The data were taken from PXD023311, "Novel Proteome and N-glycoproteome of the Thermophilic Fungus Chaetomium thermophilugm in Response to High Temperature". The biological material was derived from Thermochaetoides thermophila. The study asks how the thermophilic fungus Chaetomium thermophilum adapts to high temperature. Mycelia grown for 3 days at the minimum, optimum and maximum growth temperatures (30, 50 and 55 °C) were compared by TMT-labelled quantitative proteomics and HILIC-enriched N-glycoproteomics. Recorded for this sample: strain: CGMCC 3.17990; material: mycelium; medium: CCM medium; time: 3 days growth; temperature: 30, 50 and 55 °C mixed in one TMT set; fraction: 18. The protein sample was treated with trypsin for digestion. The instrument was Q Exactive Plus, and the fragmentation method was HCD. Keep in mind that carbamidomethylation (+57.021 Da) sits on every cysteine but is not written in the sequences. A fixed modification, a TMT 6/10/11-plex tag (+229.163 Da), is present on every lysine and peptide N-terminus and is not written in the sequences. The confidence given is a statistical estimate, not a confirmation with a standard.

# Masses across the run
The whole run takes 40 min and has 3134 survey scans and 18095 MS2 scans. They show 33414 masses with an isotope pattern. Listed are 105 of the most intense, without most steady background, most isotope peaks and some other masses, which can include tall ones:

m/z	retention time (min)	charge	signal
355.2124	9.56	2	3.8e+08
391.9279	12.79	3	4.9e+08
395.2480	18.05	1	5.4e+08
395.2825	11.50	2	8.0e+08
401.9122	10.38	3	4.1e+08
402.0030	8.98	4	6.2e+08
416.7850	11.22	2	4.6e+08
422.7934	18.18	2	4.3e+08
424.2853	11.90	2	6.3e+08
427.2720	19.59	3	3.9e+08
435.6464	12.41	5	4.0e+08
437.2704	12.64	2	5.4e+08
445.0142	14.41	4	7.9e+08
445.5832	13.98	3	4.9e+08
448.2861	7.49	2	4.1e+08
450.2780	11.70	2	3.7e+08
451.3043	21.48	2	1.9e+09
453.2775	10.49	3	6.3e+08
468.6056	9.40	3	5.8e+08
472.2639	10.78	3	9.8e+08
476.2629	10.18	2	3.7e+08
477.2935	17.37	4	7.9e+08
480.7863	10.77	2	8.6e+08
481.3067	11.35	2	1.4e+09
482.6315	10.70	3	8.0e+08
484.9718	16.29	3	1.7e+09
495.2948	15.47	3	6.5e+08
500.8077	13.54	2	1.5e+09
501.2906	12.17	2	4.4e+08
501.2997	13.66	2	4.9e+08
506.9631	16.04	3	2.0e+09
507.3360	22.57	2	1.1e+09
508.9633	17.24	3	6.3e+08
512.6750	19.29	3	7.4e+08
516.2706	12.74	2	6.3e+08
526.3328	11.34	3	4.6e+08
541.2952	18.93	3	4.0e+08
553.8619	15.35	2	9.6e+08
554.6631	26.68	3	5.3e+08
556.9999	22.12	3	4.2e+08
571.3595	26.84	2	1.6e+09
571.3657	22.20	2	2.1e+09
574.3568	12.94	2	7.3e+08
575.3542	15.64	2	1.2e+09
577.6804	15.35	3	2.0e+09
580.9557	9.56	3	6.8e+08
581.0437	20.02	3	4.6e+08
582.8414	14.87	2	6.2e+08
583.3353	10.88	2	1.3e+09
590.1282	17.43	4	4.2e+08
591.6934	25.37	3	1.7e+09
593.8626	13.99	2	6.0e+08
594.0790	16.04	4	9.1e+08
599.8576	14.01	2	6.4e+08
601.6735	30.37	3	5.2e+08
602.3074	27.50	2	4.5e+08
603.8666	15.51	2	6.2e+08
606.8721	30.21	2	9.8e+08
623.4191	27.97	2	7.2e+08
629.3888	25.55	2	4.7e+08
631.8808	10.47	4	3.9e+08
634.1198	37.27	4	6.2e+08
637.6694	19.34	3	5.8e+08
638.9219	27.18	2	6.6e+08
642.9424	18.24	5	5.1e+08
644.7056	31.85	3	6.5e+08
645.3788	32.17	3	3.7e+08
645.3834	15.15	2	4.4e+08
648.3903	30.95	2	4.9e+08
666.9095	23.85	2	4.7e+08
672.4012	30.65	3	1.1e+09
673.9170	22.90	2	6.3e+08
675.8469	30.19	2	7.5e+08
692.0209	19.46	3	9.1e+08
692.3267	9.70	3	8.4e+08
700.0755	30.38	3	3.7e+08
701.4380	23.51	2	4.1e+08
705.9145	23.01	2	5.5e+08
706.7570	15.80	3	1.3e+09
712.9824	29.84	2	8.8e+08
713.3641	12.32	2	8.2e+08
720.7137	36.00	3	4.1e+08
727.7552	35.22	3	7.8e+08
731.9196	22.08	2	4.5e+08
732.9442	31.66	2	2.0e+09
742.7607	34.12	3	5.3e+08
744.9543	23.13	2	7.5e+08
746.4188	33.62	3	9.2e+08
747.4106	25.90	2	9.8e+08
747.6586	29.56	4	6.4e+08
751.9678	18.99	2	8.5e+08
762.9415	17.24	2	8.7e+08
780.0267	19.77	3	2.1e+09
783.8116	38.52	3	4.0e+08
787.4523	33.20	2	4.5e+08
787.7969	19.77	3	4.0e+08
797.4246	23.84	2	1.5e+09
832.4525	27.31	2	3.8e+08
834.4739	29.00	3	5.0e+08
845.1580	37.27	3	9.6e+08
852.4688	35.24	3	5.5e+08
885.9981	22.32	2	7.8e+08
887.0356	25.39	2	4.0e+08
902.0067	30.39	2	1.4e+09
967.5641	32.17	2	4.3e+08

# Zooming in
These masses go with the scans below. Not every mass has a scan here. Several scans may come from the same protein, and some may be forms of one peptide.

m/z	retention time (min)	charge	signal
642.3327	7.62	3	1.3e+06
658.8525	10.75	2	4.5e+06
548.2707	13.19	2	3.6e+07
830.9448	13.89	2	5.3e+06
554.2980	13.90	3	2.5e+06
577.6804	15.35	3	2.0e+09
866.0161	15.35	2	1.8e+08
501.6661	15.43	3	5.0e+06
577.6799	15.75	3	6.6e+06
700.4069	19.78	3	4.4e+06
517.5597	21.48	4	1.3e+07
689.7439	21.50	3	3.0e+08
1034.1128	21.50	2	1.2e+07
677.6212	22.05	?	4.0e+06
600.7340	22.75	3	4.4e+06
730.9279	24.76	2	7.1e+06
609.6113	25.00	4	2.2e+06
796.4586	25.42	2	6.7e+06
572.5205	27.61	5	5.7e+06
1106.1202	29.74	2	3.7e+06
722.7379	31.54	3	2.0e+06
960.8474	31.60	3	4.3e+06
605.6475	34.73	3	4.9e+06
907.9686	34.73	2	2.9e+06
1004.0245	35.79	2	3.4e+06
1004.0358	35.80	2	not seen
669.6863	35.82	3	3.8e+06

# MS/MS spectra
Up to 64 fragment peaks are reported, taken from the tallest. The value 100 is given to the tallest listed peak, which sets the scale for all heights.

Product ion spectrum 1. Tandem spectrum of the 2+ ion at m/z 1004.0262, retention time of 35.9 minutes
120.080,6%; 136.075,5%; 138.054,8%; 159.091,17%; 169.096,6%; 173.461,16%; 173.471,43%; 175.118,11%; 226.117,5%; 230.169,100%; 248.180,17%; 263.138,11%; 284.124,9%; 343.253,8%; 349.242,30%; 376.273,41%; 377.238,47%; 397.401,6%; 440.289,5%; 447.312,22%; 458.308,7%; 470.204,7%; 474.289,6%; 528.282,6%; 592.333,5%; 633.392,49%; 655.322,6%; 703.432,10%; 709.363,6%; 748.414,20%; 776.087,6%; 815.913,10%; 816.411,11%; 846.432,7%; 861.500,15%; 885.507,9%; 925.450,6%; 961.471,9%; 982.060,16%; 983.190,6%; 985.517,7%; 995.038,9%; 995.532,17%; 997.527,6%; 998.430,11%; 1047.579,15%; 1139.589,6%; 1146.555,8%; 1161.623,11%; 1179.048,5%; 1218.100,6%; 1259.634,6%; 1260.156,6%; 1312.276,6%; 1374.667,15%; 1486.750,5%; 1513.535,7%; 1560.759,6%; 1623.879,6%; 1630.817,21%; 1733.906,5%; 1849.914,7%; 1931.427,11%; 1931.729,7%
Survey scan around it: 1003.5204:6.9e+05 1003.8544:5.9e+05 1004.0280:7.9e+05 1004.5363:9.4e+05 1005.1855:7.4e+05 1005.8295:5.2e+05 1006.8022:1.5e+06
Match: FPGWENWIDWAK (99%)
Source protein: Uncharacterized protein (CTHT_0004290, G0RZV0, Chaetomium thermophilum)
Fragment assignments:
- y1, 376.27
- y2, 447.31
- y3, 633.39
- y4, 748.41
- y5, 861.50
- y6, 1047.58
- y7, 1161.62
- y11, 1630.82
- y11++, 815.91
- b1, 377.24
- b2, 474.29
- b5, 846.43
- b7, 1146.56
- b8, 1259.63
- b9, 1374.67
- b10, 1560.76
- a1, 349.24
- internal PGWE, 470.20
- immonium F, 120.08
- immonium W, 159.09
- cleaved tag, 230.17
- y11++ iso1, 816.41

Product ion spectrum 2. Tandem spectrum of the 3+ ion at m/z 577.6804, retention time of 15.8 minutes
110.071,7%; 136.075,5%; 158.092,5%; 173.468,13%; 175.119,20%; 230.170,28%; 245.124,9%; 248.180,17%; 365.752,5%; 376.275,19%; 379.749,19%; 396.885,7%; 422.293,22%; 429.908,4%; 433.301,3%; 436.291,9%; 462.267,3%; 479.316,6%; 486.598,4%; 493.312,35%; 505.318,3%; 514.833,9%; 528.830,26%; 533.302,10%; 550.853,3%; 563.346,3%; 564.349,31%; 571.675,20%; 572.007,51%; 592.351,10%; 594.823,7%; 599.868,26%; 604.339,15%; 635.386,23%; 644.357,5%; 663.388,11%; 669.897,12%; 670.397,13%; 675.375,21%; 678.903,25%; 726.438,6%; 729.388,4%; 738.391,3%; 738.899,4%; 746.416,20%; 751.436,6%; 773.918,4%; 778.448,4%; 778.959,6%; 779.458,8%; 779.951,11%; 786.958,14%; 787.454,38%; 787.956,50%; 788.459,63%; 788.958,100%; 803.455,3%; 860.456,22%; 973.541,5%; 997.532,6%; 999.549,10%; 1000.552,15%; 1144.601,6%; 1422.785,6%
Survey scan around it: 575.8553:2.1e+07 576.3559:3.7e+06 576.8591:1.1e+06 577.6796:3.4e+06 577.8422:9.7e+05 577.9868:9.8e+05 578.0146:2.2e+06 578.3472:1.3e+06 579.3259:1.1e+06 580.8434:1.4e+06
Match: KGNLNAAAASLSR (99%)
Source protein: Putative transporter protein (CTHT_0019260, G0S312, Chaetomium thermophilum)
Fragment assignments:
- y1, 175.12
- y4, 462.27
- y5, 533.30
- y6, 604.34
- y7, 675.38
- y8, 746.42
- y9, 860.46
- y10, 973.54
- y12, 1144.60
- b3++, 379.75
- b4++, 436.29
- b5++, 493.31
- b6++, 528.83
- b7++, 564.35
- b8++, 599.87
- b9++, 635.39
- b10++, 678.90
- b12++, 778.96
- y1-NH3, 158.09
- y2-NH3, 245.12
- y8-NH3, 729.39
- b10-H2O++, 669.90
- b11-H2O++, 726.44
- precursor-H2O+++, 571.68
- precursor-NH3+++, 572.01
- cleaved tag, 230.17
- b10-H2O++ iso1, 670.40
- b12++ iso1, 779.46

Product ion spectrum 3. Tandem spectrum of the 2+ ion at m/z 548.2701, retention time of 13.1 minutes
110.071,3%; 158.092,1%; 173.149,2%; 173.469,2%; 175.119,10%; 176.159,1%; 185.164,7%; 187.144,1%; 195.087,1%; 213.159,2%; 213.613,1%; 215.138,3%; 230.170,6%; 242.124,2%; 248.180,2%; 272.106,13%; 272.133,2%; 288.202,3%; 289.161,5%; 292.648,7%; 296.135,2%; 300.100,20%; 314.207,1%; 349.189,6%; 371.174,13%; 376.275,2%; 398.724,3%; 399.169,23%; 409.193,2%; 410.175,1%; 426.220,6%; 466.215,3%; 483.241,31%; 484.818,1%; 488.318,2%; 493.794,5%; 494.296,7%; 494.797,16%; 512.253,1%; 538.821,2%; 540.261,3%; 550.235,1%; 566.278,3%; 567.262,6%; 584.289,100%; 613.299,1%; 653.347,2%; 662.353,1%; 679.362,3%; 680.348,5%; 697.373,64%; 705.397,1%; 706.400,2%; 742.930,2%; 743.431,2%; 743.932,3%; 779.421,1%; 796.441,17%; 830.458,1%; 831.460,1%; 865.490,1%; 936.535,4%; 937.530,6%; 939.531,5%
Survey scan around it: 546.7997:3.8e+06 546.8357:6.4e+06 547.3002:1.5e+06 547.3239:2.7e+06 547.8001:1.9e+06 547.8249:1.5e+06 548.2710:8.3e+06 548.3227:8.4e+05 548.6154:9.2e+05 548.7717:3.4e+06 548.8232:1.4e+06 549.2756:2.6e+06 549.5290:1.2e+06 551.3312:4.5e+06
Match: no peptide assigned

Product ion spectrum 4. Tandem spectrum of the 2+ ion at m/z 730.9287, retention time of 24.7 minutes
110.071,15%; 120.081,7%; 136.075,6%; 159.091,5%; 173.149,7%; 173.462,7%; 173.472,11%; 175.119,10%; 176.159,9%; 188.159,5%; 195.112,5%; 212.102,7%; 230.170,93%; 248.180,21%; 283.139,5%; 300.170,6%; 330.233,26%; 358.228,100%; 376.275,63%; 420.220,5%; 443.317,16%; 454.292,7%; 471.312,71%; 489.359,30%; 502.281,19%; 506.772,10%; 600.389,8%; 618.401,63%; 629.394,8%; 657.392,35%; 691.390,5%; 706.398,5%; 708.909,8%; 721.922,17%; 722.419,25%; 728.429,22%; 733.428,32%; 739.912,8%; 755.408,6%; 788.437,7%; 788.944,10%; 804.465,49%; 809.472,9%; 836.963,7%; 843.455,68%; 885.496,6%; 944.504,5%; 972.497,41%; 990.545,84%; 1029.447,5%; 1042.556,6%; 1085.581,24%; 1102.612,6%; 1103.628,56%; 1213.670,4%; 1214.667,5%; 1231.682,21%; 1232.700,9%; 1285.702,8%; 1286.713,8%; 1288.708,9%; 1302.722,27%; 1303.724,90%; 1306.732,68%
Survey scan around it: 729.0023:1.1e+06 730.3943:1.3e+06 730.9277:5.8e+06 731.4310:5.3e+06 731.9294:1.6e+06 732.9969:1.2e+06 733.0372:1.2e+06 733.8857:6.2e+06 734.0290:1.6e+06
Match: QIWADEIK (99%)
Source protein: Apurinic-apyrimidinic endonuclease 1 (CTHT_0067280, G0SGR4, Chaetomium thermophilum)
Fragment assignments:
- y1, 376.28
- y2, 489.36
- y3, 618.40
- y4, 733.43
- y5, 804.47
- y6, 990.55
- y7, 1103.63
- b1, 358.23
- b2, 471.31
- b3, 657.39
- b4, 728.43
- b5, 843.46
- b6, 972.50
- b7, 1085.58
- y3-H2O, 600.39
- a1, 330.23
- a2, 443.32
- a3, 629.39
- a6, 944.50
- precursor-H2O++, 721.92
- precursor-NH3++, 722.42
- internal IW, 300.17
- immonium W, 159.09
- cleaved tag, 230.17

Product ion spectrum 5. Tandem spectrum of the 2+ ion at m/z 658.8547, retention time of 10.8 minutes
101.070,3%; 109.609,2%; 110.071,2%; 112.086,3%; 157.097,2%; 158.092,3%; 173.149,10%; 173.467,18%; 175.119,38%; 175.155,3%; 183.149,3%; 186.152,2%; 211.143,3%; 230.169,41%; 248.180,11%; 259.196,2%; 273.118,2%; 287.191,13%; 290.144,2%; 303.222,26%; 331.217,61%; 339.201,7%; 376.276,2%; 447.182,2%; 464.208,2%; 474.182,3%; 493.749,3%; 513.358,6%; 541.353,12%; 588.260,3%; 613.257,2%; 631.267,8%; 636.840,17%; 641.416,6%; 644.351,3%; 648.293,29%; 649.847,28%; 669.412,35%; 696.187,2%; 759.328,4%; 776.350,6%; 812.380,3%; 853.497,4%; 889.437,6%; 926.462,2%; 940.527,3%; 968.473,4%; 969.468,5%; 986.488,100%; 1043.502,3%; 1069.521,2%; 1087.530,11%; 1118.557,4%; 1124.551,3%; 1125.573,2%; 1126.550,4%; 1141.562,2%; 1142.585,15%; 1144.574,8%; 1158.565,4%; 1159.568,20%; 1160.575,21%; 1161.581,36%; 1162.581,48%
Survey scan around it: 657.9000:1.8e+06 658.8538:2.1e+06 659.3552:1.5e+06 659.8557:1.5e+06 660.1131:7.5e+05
Match: TPLQPSSSDR (99%)
Source protein: Proline dehydrogenase (CTHT_0074640, G0SI62, Chaetomium thermophilum)
Fragment assignments:
- y1, 175.12
- y2, 290.14
- y4, 464.21
- y6, 648.29
- y7, 776.35
- y8, 889.44
- y9, 986.49
- y9++, 493.75
- b1, 331.22
- b3, 541.35
- b4, 669.41
- b6, 853.50
- b7, 940.53
- b9, 1142.59
- y1-NH3, 158.09
- y2-NH3, 273.12
- y4-NH3, 447.18
- y6-NH3, 631.27
- y7-NH3, 759.33
- y9-H2O, 968.47
- y9-NH3, 969.47
- a1, 303.22
- a3, 513.36
- a4, 641.42
- precursor-H2O++, 649.85
- internal PL-CO, 183.15
- internal PL, 211.14
- internal PLQ, 339.20
- internal PSSSD, 474.18
- immonium Q, 101.07
- immonium R-NH3, 112.09
- cleaved tag, 230.17

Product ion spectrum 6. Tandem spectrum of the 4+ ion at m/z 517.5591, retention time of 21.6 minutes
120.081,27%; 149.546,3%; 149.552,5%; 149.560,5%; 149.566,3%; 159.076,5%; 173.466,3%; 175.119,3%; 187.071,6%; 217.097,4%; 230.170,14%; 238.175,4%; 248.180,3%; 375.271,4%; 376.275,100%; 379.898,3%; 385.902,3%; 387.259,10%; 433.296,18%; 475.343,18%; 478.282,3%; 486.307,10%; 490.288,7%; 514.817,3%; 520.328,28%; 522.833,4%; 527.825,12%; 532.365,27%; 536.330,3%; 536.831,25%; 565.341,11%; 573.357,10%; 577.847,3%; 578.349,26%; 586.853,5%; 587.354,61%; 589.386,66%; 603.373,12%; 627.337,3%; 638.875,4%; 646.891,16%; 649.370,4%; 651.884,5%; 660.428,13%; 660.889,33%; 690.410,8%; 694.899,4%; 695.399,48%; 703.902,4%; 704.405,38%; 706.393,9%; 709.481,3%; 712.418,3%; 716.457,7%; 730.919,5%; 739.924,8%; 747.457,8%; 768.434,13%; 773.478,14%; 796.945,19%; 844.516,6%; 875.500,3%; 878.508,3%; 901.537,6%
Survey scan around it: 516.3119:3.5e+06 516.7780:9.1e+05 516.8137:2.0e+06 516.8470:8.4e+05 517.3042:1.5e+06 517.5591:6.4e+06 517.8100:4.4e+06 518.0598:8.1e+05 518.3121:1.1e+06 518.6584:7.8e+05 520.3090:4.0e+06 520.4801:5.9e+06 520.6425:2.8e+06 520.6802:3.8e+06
Match: WKPTTTFSAGGVK (99%)
Source protein: Putative transporter protein (CTHT_0019260, G0S312, Chaetomium thermophilum)
Fragment assignments:
- y1, 376.28
- y2, 475.34
- y2++, 238.18
- y3, 532.37
- y4, 589.39
- y5, 660.43
- y6, 747.46
- b2++, 387.26
- b4++, 486.31
- b5++, 536.83
- b6++, 587.35
- b7++, 660.89
- b8++, 704.41
- b9++, 739.92
- b10++, 768.43
- b11++, 796.95
- b5-H2O++, 527.83
- b6-H2O++, 578.35
- b7-H2O++, 651.88
- b8-H2O++, 695.40
- b9-H2O++, 730.92
- internal SA, 159.08
- immonium F, 120.08
- cleaved tag, 230.17
Likely co-fragmented peptide: M(+15.99)LLLGAGESGK [z=3] - y2 433.30, b2 490.29, y3 520.33, b3 603.37, y4 649.37, y5 706.39, b4 716.46, b5 773.48, b6 844.52, b7 901.54

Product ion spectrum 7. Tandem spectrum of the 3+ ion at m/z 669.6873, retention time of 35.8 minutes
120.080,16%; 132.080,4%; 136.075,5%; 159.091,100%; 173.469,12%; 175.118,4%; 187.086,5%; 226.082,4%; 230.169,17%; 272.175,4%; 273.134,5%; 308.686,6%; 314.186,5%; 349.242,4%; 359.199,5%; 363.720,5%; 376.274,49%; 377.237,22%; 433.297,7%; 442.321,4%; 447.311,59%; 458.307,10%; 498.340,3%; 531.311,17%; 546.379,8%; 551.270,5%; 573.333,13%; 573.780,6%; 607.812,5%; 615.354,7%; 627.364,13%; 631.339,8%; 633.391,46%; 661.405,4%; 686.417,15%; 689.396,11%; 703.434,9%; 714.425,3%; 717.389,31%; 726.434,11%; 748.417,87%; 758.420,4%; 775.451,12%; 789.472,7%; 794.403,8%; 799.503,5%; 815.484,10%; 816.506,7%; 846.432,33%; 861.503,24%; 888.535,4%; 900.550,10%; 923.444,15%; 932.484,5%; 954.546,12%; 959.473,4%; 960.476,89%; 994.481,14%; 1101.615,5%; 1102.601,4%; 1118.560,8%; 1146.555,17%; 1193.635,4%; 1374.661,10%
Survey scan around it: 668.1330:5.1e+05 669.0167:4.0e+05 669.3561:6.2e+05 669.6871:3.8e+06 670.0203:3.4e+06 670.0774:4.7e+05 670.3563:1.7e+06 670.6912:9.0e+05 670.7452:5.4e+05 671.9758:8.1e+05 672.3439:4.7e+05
The same neutral mass as scan 1, at another charge and at about the same time. The peaks in common include that scan's b5, b7, b9, y1, y2, y3, y4 and y5.
Match: FPGWENWIDWAK (99%)
Source protein: Uncharacterized protein (CTHT_0004290, G0RZV0, Chaetomium thermophilum)
Fragment assignments:
- y1, 376.27
- y2, 447.31
- y3, 633.39
- y4, 748.42
- y5, 861.50
- b1, 377.24
- b3, 531.31
- b4, 717.39
- b5, 846.43
- b6, 960.48
- b7, 1146.56
- b9, 1374.66
- y3-NH3++, 308.69
- a1, 349.24
- a4, 689.40
- a6, 932.48
- a7, 1118.56
- immonium F, 120.08
- immonium W, 159.09
- cleaved tag, 230.17

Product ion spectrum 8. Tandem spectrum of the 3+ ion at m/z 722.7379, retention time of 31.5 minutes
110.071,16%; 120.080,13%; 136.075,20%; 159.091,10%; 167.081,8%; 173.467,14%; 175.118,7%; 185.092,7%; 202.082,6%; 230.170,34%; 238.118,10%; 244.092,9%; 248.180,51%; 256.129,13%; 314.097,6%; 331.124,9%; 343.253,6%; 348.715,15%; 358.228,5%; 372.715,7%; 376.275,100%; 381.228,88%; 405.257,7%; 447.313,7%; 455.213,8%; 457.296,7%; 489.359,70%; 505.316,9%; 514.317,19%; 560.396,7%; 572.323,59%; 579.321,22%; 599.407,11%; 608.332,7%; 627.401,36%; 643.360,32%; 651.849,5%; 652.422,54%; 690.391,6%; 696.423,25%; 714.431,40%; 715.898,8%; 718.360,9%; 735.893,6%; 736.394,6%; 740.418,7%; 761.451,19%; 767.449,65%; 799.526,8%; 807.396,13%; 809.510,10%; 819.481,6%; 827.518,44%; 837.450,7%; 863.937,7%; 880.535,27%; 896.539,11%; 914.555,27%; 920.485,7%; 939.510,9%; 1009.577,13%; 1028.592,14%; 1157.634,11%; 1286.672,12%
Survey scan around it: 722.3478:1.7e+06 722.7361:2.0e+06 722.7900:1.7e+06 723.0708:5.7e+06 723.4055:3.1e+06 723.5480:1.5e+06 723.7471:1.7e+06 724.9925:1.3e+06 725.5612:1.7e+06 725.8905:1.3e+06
Match: LGNISLSNEELDYLK (99%)
Source protein: nicotinate phosphoribosyltransferase (CTHT_0058370, G0SCT6, Chaetomium thermophilum)
Fragment assignments:
- y1, 376.28
- y2, 489.36
- y3, 652.42
- y4, 767.45
- y5, 880.54
- y6, 1009.58
- b1, 343.25
- b3, 514.32
- b4, 627.40
- b5, 714.43
- b6, 827.52
- b7, 914.56
- b8, 1028.59
- b9, 1157.63
- b10, 1286.67
- b5-H2O, 696.42
- b6-H2O, 809.51
- b7-H2O, 896.54
- a4, 599.41
- a6, 799.53
- internal SN, 202.08
- internal NE, 244.09
- internal SNE, 331.12
- immonium Y, 136.08
- cleaved tag, 230.17

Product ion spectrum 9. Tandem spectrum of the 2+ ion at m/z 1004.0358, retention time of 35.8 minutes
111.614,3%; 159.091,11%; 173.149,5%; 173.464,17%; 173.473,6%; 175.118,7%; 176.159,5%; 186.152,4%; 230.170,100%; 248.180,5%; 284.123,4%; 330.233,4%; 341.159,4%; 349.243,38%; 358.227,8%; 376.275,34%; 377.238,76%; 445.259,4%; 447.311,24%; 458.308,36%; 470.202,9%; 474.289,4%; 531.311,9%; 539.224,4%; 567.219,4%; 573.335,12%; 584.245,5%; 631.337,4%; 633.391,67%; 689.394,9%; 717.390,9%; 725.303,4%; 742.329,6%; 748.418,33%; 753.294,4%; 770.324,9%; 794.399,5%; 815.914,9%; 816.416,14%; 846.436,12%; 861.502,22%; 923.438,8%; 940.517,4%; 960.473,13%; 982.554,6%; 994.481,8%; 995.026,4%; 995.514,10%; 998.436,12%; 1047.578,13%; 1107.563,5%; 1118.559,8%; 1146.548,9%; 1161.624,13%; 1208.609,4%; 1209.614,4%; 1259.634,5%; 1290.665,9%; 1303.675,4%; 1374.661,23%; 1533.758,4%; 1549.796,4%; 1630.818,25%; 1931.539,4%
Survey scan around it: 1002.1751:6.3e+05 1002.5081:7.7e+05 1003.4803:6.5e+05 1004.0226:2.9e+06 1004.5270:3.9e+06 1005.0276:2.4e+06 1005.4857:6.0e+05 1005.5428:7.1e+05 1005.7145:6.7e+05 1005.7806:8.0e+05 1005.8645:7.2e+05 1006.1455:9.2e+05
The same neutral mass as scan 7, in a different charge state and at about the same time. Shared peaks include that scan's b6, b7, b9, y1, y2, y3, y4 and y5.
Match: FPGWENWIDWAK (90%)
Source protein: Uncharacterized protein (CTHT_0004290, G0RZV0, Chaetomium thermophilum)
Fragment assignments:
- y1, 376.28
- y2, 447.31
- y3, 633.39
- y4, 748.42
- y5, 861.50
- y6, 1047.58
- y7, 1161.62
- y8, 1290.67
- y10, 1533.76
- y11, 1630.82
- y11++, 815.91
- b1, 377.24
- b2, 474.29
- b3, 531.31
- b4, 717.39
- b5, 846.44
- b6, 960.47
- b7, 1146.55
- b8, 1259.63
- b9, 1374.66
- a1, 349.24
- a4, 689.39
- a7, 1118.56
- precursor-H2O++, 995.03
- precursor-NH3++, 995.51
- internal PGW, 341.16
- internal PGWE, 470.20
- internal PGWEN, 584.25
- internal PGWENW, 770.32
- immonium W, 159.09
- cleaved tag, 230.17
- y11++ iso1, 816.42

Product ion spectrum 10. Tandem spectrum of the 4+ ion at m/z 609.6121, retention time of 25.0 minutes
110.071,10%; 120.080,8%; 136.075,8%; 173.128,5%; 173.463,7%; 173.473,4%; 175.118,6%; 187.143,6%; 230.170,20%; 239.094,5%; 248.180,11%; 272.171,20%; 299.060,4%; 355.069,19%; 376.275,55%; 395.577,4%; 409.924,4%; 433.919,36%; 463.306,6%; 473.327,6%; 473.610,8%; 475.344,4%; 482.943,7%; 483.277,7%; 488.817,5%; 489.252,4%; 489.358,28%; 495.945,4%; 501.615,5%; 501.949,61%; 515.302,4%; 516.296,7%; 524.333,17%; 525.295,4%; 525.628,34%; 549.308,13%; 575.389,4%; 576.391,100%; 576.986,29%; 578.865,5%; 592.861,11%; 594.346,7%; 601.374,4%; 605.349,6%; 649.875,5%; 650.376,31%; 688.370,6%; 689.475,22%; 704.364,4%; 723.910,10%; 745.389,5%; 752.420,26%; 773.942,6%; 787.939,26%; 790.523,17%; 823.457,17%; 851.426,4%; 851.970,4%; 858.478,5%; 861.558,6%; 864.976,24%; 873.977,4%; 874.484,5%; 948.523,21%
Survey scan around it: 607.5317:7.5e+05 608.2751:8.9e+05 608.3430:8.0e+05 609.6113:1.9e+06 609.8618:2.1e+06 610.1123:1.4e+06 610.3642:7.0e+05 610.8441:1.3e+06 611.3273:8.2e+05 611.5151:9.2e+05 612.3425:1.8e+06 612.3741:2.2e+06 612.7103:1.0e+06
Match: EKLFAHDFGAATISIK (99%)
Source protein: Secreted protein (CTHT_0049140, G0SB73, Chaetomium thermophilum)
Fragment assignments:
- y1, 376.28
- y2, 489.36
- y3, 576.39
- y4, 689.48
- y5, 790.52
- y6, 861.56
- b4++, 488.82
- b5++, 524.33
- b6++, 592.86
- b6+++, 395.58
- b7++, 650.38
- b7+++, 433.92
- b8++, 723.91
- b8+++, 482.94
- b9++, 752.42
- b9+++, 501.95
- b10++, 787.94
- b10+++, 525.63
- b11++, 823.46
- b11+++, 549.31
- b12++, 873.98
- y14-NH3++, 851.97
- b12-H2O++, 864.98
- precursor-NH3++++, 605.35
- immonium H, 110.07
- immonium F, 120.08
- cleaved tag, 230.17
- b8+++ iso1, 483.28
- b12++ iso1, 874.48

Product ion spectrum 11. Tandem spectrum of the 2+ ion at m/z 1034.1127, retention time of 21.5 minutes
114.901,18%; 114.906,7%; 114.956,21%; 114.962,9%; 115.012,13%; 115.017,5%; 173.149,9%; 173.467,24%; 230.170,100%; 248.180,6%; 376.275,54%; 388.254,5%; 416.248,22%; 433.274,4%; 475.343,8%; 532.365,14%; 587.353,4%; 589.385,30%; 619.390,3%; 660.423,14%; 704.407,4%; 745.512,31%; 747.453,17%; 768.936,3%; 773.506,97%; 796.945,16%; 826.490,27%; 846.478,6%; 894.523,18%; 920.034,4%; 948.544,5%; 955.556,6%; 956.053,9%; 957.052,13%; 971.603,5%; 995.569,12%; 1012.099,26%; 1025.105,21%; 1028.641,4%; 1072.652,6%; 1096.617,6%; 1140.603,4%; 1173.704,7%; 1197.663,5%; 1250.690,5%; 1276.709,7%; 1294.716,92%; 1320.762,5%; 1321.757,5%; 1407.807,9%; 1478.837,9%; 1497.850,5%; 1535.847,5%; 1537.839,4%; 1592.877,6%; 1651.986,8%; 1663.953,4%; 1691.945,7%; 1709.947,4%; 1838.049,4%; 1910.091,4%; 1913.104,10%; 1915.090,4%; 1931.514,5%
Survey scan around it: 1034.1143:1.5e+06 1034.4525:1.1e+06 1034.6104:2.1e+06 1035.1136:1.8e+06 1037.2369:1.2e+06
Same neutral mass as scan 6, at another charge and at about the same time. Shared peaks include that scan's b8++, b11++, y1, y2, y3, y4, y5 and y6.
Match: WKPTTTFSAGGVK (99%)
Source protein: Putative transporter protein (CTHT_0019260, G0S312, Chaetomium thermophilum)
Fragment assignments:
- y1, 376.28
- y2, 475.34
- y3, 532.37
- y4, 589.39
- y5, 660.42
- y6, 747.45
- y7, 894.52
- y8, 995.57
- y9, 1096.62
- y10, 1197.66
- y11, 1294.72
- y12, 1651.99
- y12++, 826.49
- b1, 416.25
- b2, 773.51
- b4, 971.60
- b5, 1072.65
- b6, 1173.70
- b6++, 587.35
- b7, 1320.76
- b8, 1407.81
- b8++, 704.41
- b9, 1478.84
- b10, 1535.85
- b11, 1592.88
- b11++, 796.95
- b12, 1691.95
- b12++, 846.48
- y11-H2O, 1276.71
- a1, 388.25
- a2, 745.51
- a12, 1663.95
- precursor-H2O++, 1025.11
- cleaved tag, 230.17
- b7 iso1, 1321.76

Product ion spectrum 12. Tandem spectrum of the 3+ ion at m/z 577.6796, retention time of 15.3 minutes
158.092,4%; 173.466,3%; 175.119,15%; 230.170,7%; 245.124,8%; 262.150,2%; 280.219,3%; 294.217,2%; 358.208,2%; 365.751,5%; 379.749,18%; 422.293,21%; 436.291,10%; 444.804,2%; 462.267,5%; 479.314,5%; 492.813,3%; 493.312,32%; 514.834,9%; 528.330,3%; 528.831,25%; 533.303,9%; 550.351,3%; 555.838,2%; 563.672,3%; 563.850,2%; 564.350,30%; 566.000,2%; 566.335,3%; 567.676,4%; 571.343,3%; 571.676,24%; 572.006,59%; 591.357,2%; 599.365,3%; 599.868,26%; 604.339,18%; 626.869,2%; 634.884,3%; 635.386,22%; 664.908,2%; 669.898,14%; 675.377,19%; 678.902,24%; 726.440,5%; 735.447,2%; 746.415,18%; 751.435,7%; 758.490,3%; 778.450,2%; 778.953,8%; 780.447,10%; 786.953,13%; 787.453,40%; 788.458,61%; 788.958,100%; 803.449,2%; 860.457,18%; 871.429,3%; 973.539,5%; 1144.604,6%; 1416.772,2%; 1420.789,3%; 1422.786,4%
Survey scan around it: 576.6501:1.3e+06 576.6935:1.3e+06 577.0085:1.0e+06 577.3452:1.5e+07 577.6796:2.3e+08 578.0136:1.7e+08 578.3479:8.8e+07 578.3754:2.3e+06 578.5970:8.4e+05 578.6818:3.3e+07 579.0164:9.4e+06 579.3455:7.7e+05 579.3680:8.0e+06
Same precursor as scan 2. Recurring here: scan 2's y4, y5, y6, y7, y8, y9, y10 and y12.
Match: KGNLNAAAASLSR (99%)
Source protein: Putative transporter protein (CTHT_0019260, G0S312, Chaetomium thermophilum)
Fragment assignments:
- y1, 175.12
- y2, 262.15
- y4, 462.27
- y5, 533.30
- y6, 604.34
- y7, 675.38
- y8, 746.42
- y9, 860.46
- y10, 973.54
- y12, 1144.60
- b1++, 294.22
- b3, 758.49
- b3++, 379.75
- b4++, 436.29
- b5++, 493.31
- b6++, 528.83
- b7++, 564.35
- b8++, 599.87
- b9++, 635.39
- b10++, 678.90
- b11++, 735.45
- b12++, 778.95
- y1-NH3, 158.09
- y2-NH3, 245.12
- y3-NH3, 358.21
- b7-NH3++, 555.84
- b8-NH3++, 591.36
- b9-NH3++, 626.87
- b10-H2O++, 669.90
- b11-H2O++, 726.44
- precursor-H2O+++, 571.68
- precursor-NH3+++, 572.01
- cleaved tag, 230.17

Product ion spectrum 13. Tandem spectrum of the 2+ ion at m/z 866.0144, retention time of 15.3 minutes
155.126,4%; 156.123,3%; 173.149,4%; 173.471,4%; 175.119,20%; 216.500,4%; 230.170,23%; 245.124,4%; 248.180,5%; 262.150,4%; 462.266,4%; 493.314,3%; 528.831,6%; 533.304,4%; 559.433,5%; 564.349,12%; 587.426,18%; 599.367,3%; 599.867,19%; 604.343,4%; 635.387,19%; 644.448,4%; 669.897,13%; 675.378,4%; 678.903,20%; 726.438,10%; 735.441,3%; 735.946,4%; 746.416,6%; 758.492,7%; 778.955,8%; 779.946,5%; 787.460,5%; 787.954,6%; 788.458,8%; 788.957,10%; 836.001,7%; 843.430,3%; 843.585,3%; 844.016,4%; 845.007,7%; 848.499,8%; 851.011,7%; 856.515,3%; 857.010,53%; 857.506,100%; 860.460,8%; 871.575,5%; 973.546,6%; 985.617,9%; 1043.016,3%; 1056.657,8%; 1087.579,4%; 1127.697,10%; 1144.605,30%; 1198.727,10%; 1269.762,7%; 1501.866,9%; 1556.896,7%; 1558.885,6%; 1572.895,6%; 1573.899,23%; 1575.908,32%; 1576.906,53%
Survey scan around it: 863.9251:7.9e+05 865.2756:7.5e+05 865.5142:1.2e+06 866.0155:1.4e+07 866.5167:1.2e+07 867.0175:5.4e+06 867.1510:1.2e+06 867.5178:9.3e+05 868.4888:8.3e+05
Same neutral mass as scan 12, in a different charge state and at about the same time. The peaks in common include scan 12's y4, y5, y6, y7, y8, y9, y10 and y12.
Match: KGNLNAAAASLSR (99%)
Source protein: Putative transporter protein (CTHT_0019260, G0S312, Chaetomium thermophilum)
Fragment assignments:
- y1, 175.12
- y2, 262.15
- y4, 462.27
- y5, 533.30
- y6, 604.34
- y7, 675.38
- y8, 746.42
- y9, 860.46
- y10, 973.55
- y11, 1087.58
- y12, 1144.61
- b1, 587.43
- b2, 644.45
- b3, 758.49
- b4, 871.58
- b5, 985.62
- b6, 1056.66
- b6++, 528.83
- b7, 1127.70
- b7++, 564.35
- b8, 1198.73
- b8++, 599.87
- b9, 1269.76
- b9++, 635.39
- b10++, 678.90
- b11++, 735.44
- b12++, 778.96
- y2-NH3, 245.12
- y9-NH3, 843.43
- b10-H2O++, 669.90
- b11-H2O++, 726.44
- a1, 559.43
- a4, 843.59
- precursor-H2O++, 857.01
- precursor-NH3++, 857.51
- cleaved tag, 230.17
- b11++ iso1, 735.95

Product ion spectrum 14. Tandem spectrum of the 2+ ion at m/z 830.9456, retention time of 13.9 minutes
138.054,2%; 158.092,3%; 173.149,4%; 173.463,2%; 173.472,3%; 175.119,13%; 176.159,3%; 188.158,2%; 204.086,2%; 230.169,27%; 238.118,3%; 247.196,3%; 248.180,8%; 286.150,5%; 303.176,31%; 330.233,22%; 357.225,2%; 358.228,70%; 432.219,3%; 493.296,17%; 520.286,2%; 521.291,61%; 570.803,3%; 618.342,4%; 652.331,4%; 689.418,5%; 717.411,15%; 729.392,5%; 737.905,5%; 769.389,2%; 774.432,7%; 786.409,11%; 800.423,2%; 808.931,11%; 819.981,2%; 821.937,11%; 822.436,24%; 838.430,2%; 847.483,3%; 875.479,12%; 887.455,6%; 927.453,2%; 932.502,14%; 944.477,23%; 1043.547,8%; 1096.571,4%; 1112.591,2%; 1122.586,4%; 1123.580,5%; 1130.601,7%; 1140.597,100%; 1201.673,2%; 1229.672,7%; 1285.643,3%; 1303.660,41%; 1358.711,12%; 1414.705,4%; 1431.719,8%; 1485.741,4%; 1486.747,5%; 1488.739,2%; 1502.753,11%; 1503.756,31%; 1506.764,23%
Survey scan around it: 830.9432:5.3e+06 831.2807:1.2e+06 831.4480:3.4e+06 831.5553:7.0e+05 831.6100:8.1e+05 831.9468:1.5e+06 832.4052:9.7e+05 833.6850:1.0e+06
Match: QYPVGTGPTVEQR (99%)
Source protein: Uncharacterized protein (CTHT_0054750, G0SBT8, Chaetomium thermophilum)
Fragment assignments:
- y1, 175.12
- y2, 303.18
- y3, 432.22
- y6, 729.39
- y7, 786.41
- y8, 887.46
- y9, 944.48
- y10, 1043.55
- y11, 1140.60
- y11++, 570.80
- y12, 1303.66
- y12++, 652.33
- b1, 358.23
- b2, 521.29
- b3, 618.34
- b4, 717.41
- b5, 774.43
- b6, 875.48
- b7, 932.50
- b9, 1130.60
- b10, 1229.67
- b11, 1358.71
- y1-NH3, 158.09
- y2-NH3, 286.15
- y7-NH3, 769.39
- y9-NH3, 927.45
- y11-H2O, 1122.59
- y11-NH3, 1123.58
- y12-H2O, 1285.64
- b9-H2O, 1112.59
- a1, 330.23
- a2, 493.30
- a4, 689.42
- a6, 847.48
- a10, 1201.67
- precursor-H2O++, 821.94
- precursor-NH3++, 822.44
- cleaved tag, 230.17

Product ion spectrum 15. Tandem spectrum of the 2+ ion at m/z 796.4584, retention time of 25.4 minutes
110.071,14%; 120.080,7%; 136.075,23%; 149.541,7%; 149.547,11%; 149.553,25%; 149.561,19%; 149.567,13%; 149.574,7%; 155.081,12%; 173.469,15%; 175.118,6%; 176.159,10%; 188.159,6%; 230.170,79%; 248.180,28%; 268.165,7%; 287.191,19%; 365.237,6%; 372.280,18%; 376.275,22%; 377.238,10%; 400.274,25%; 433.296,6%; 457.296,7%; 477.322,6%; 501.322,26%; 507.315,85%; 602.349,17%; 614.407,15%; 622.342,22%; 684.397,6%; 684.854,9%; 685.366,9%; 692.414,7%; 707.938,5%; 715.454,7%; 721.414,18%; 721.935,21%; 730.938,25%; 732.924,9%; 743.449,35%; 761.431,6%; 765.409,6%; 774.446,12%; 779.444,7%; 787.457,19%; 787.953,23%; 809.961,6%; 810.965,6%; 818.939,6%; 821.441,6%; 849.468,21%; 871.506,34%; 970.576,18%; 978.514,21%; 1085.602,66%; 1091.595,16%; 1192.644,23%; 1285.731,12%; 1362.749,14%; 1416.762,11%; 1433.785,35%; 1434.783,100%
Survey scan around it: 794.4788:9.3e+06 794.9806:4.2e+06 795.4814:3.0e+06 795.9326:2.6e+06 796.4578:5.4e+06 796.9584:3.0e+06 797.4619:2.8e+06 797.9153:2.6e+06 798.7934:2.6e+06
Match: GLTLEQVDKM (99%)
Source protein: Putative transporter protein (CTHT_0019260, G0S312, Chaetomium thermophilum)
Fragment assignments:
- y2, 507.32
- y3, 622.34
- y4, 721.41
- y5, 849.47
- y6, 978.51
- y7, 1091.60
- y8, 1192.64
- b1, 287.19
- b2, 400.27
- b3, 501.32
- b4, 614.41
- b5, 743.45
- b6, 871.51
- b7, 970.58
- b8, 1085.60
- b9++, 721.94
- a2, 372.28
- a5, 715.45
- precursor-H2O++, 787.46
- precursor-NH3++, 787.95
- cleaved tag, 230.17

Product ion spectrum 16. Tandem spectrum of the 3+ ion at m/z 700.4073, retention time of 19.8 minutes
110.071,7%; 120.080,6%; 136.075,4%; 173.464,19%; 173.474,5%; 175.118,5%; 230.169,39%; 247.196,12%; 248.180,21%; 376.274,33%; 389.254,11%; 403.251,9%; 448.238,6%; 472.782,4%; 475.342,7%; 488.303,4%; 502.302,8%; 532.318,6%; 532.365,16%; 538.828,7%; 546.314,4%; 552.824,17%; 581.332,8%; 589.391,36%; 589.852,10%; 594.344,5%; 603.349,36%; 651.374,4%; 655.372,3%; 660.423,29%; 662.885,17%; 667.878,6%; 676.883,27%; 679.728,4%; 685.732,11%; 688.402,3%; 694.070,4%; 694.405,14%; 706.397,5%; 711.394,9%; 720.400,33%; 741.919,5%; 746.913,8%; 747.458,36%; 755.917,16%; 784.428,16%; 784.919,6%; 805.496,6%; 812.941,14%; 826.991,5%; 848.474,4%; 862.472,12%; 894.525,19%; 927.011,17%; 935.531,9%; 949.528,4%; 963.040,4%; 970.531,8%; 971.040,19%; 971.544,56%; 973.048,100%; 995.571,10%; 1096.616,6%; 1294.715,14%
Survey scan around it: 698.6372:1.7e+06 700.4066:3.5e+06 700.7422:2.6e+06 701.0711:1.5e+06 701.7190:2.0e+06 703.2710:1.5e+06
Compared with scan 11, the neutral mass is about 31.99 Da heavier. Recurring here: scan 11's y3, y4, y5, y6, y7, y8, y9 and y11. Shifted by that mass, divided by the ion's charge: scan 11's b1 to 448.24, b2 to 805.50, b6++ to 603.35, b8++ to 720.40, b11++ to 812.94.
Match: W(+31.99)KPTTTFSAGGVK (90%)
Source protein: Putative transporter protein (CTHT_0019260, G0S312, Chaetomium thermophilum)
Fragment assignments:
- y1, 376.27
- y2, 475.34
- y3, 532.37
- y4, 589.39
- y5, 660.42
- y6, 747.46
- y7, 894.53
- y8, 995.57
- y9, 1096.62
- y11, 1294.72
- b1, 448.24
- b2, 805.50
- b2++, 403.25
- b4++, 502.30
- b5++, 552.82
- b6++, 603.35
- b7++, 676.88
- b8++, 720.40
- b9++, 755.92
- b10++, 784.43
- b11++, 812.94
- b12++, 862.47
- b6-H2O++, 594.34
- b7-H2O++, 667.88
- b8-H2O++, 711.39
- b9-H2O++, 746.91
- precursor-H2O+++, 694.41
- immonium F, 120.08
- cleaved tag, 230.17

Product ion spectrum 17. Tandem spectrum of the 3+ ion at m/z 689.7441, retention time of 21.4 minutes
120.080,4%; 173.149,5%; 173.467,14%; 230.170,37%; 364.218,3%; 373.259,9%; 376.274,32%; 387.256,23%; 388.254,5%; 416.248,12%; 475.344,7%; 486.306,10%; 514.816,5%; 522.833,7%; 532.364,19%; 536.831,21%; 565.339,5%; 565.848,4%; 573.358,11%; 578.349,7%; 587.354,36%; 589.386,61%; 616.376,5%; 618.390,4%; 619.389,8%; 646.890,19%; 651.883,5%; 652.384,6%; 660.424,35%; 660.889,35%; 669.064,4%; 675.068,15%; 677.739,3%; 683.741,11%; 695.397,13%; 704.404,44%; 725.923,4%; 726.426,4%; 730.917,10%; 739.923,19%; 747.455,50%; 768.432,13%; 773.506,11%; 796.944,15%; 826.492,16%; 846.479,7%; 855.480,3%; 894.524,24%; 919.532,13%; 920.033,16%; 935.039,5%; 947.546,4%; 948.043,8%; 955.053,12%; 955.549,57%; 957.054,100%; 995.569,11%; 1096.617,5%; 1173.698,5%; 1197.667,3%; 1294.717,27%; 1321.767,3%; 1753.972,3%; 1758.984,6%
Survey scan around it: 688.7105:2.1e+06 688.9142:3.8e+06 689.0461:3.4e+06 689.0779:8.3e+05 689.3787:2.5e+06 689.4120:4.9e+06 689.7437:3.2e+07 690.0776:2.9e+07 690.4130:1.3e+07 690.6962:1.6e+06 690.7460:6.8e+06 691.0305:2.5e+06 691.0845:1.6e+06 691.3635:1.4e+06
The same neutral mass as scan 11, in a different charge state and at about the same time. The peaks in common include scan 11's y5, y6, y7, y8, y9, y10, y11 and y12++.
Match: WKPTTTFSAGGVK (99%)
Source protein: Putative transporter protein (CTHT_0019260, G0S312, Chaetomium thermophilum)
Fragment assignments:
- y1, 376.27
- y2, 475.34
- y3, 532.36
- y4, 589.39
- y5, 660.42
- y6, 747.46
- y7, 894.52
- y8, 995.57
- y9, 1096.62
- y10, 1197.67
- y11, 1294.72
- y12++, 826.49
- b1, 416.25
- b2, 773.51
- b2++, 387.26
- b4++, 486.31
- b5++, 536.83
- b6, 1173.70
- b6++, 587.35
- b7++, 660.89
- b8++, 704.40
- b9++, 739.92
- b10++, 768.43
- b11++, 796.94
- b12++, 846.48
- b6-H2O++, 578.35
- b7-H2O++, 651.88
- b8-H2O++, 695.40
- b9-H2O++, 730.92
- a1, 388.25
- precursor-H2O+++, 683.74
- immonium F, 120.08
- cleaved tag, 230.17
- b7-H2O++ iso1, 652.38

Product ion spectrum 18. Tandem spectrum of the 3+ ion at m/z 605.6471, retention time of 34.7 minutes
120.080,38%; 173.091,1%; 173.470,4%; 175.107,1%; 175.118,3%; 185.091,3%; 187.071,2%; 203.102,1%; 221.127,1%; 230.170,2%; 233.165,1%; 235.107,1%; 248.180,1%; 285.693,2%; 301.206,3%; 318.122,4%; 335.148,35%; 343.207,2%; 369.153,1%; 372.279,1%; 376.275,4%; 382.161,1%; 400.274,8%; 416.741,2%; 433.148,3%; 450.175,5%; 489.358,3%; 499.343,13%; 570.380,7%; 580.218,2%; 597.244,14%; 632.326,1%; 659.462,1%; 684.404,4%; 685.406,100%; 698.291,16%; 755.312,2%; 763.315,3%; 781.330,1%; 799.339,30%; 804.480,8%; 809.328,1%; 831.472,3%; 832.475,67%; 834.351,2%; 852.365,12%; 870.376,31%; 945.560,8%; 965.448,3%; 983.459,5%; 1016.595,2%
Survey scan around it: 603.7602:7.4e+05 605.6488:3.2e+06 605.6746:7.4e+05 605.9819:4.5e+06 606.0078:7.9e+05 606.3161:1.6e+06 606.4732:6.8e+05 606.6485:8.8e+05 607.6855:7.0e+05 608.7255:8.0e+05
Match: AVVADFLATTFDCR (99%)
Source protein: Siroheme synthase (CTHT_0064790, G0SG25, Chaetomium thermophilum)
Fragment assignments:
- y1, 175.12
- y2, 335.15
- y3, 450.18
- y4, 597.24
- y5, 698.29
- y6, 799.34
- y7, 870.38
- y8, 983.46
- b1, 301.21
- b2, 400.27
- b3, 499.34
- b4, 570.38
- b5, 685.41
- b6, 832.48
- b7, 945.56
- b8, 1016.60
- y2-NH3, 318.12
- y3-NH3, 433.15
- y4-NH3, 580.22
- y6-H2O, 781.33
- y7-H2O, 852.37
- y8-H2O, 965.45
- a2, 372.28
- a6, 804.48
- internal AT, 173.09
- internal TT-CO, 175.11
- internal TT-H2O, 185.09
- internal AD, 187.07
- internal TT, 203.10
- immonium F, 120.08
- cleaved tag, 230.17

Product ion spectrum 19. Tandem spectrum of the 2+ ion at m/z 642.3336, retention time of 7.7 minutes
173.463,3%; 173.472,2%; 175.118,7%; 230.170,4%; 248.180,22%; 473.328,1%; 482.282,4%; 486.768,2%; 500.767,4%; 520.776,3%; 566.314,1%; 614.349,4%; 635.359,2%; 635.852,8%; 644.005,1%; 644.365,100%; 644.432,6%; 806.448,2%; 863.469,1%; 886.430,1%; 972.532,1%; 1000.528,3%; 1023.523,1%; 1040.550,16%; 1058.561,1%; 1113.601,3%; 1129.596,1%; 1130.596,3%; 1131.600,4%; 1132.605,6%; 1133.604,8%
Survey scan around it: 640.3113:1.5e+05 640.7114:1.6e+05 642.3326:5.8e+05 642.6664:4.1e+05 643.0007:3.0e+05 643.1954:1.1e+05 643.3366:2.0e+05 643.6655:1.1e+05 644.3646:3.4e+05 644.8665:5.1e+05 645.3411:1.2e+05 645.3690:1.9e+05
Match: not identified

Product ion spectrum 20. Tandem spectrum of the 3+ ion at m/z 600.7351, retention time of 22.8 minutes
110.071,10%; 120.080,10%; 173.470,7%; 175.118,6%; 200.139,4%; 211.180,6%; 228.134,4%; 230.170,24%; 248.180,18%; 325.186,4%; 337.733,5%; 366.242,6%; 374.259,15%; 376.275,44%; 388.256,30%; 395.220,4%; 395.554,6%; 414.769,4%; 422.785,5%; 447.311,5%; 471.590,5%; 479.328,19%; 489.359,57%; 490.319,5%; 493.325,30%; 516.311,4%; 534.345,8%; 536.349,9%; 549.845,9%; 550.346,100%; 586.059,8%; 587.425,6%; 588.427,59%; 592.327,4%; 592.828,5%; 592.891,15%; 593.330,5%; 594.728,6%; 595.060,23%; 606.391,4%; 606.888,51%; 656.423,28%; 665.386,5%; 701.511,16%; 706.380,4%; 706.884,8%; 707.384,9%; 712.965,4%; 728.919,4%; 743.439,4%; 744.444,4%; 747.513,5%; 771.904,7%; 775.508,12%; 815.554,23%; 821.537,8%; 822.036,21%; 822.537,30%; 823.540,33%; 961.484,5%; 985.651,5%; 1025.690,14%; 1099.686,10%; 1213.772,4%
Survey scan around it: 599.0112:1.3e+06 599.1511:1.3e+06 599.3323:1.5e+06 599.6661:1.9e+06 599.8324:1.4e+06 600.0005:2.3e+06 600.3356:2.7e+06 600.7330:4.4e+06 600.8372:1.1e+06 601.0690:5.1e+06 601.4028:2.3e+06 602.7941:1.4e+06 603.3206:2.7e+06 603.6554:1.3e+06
Match: KSTPLNIVIK (99%)
Source protein: nicotinate phosphoribosyltransferase (CTHT_0058370, G0SCT6, Chaetomium thermophilum)
Fragment assignments:
- y1, 376.28
- y2, 489.36
- y3, 588.43
- y4, 701.51
- y5, 815.55
- y7, 1025.69
- y9, 1213.77
- b1, 587.43
- b2++, 337.73
- b3, 775.51
- b3++, 388.26
- b5, 985.65
- b5++, 493.33
- b6, 1099.69
- b6++, 550.35
- b7++, 606.89
- b8++, 656.42
- b9++, 712.97
- a3, 747.51
- precursor-H2O+++, 594.73
- precursor-NH3+++, 595.06
- internal LN-CO, 200.14
- internal LN, 228.13
- internal PLN, 325.19
- cleaved tag, 230.17

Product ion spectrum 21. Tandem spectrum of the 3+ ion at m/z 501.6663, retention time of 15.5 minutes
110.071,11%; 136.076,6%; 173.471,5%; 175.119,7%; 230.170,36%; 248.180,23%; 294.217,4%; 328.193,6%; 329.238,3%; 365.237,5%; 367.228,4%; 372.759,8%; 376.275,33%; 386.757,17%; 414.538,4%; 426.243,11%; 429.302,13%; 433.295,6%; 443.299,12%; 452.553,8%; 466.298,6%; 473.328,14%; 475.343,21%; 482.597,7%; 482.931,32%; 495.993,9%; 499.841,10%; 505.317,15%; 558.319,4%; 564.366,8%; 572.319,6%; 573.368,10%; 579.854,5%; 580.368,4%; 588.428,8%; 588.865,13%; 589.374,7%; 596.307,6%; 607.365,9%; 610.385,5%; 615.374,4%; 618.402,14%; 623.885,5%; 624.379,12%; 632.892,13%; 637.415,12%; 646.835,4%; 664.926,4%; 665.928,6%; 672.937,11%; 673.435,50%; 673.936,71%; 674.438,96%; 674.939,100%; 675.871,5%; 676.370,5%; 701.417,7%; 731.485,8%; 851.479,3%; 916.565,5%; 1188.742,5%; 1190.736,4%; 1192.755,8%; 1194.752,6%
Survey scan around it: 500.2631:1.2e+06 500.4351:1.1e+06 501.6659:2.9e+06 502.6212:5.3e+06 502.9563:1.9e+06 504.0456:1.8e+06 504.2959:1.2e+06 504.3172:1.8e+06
Match: KGQLLEK (99%)
Source protein: ATP-dependent DNA helicase II subunit 1 (CTHT_0032510, G0S575, Chaetomium thermophilum)
Fragment assignments:
- y1, 376.28
- y2, 505.32
- y3, 618.40
- y4, 731.49
- y6, 916.57
- b1++, 294.22
- b3++, 386.76
- b4++, 443.30
- b5++, 499.84
- b6++, 564.37
- precursor-NH3+++, 495.99
- cleaved tag, 230.17

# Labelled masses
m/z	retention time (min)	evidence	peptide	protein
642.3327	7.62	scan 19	unlabelled	-
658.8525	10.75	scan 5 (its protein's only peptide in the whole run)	TPLQPSSSDR	Proline dehydrogenase (G0SI62) (rests on one peptide)
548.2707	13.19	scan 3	unlabelled	-
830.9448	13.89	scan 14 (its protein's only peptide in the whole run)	QYPVGTGPTVEQR	Uncharacterized protein (G0SBT8) (rests on one peptide)
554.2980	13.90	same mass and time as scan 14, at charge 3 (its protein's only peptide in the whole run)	QYPVGTGPTVEQR	Uncharacterized protein (G0SBT8) (rests on one peptide)
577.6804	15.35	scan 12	KGNLNAAAASLSR	Putative transporter protein (G0S312)
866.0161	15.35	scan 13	KGNLNAAAASLSR	Putative transporter protein (G0S312)
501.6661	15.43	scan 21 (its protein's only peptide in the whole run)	KGQLLEK	ATP-dependent DNA helicase II subunit 1 (G0S575) (rests on one peptide)
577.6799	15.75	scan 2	KGNLNAAAASLSR	Putative transporter protein (G0S312)
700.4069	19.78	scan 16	W(+31.99)KPTTTFSAGGVK	Putative transporter protein (G0S312)
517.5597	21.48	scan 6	WKPTTTFSAGGVK	Putative transporter protein (G0S312)
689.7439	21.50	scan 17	WKPTTTFSAGGVK	Putative transporter protein (G0S312)
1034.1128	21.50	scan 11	WKPTTTFSAGGVK	Putative transporter protein (G0S312)
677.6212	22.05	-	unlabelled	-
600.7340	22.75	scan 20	KSTPLNIVIK	nicotinate phosphoribosyltransferase (G0SCT6)
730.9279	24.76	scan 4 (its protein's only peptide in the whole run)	QIWADEIK	Apurinic-apyrimidinic endonuclease 1 (G0SGR4) (rests on one peptide)
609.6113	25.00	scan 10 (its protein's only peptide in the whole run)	EKLFAHDFGAATISIK	Secreted protein (G0SB73) (rests on one peptide)
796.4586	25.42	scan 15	GLTLEQVDKM	Putative transporter protein (G0S312)
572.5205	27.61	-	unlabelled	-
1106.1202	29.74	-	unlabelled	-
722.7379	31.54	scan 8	LGNISLSNEELDYLK	nicotinate phosphoribosyltransferase (G0SCT6)
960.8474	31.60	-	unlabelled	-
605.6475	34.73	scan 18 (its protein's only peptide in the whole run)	AVVADFLATTFDCR	Siroheme synthase (G0SG25) (rests on one peptide)
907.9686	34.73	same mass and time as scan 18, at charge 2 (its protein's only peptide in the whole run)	AVVADFLATTFDCR	Siroheme synthase (G0SG25) (rests on one peptide)
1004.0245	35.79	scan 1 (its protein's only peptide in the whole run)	FPGWENWIDWAK	Uncharacterized protein (G0RZV0) (rests on one peptide)
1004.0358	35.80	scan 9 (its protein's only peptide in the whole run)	FPGWENWIDWAK	Uncharacterized protein (G0RZV0) (rests on one peptide)
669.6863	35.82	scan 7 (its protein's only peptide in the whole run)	FPGWENWIDWAK	Uncharacterized protein (G0RZV0) (rests on one peptide)

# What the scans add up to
- Scans 2, 6, 11, 12, 13, 15, 16 and 17: 3 peptides of Putative transporter protein (CTHT_0019260, G0S312, Chaetomium thermophilum). These scans cover residues 358-370, 632-641 and 653-665 of its 680 residues.
- Scans 8 and 20: 2 peptides of nicotinate phosphoribosyltransferase (CTHT_0058370, G0SCT6, Chaetomium thermophilum). These scans cover residues 67-81 and 416-425 of its 484 residues.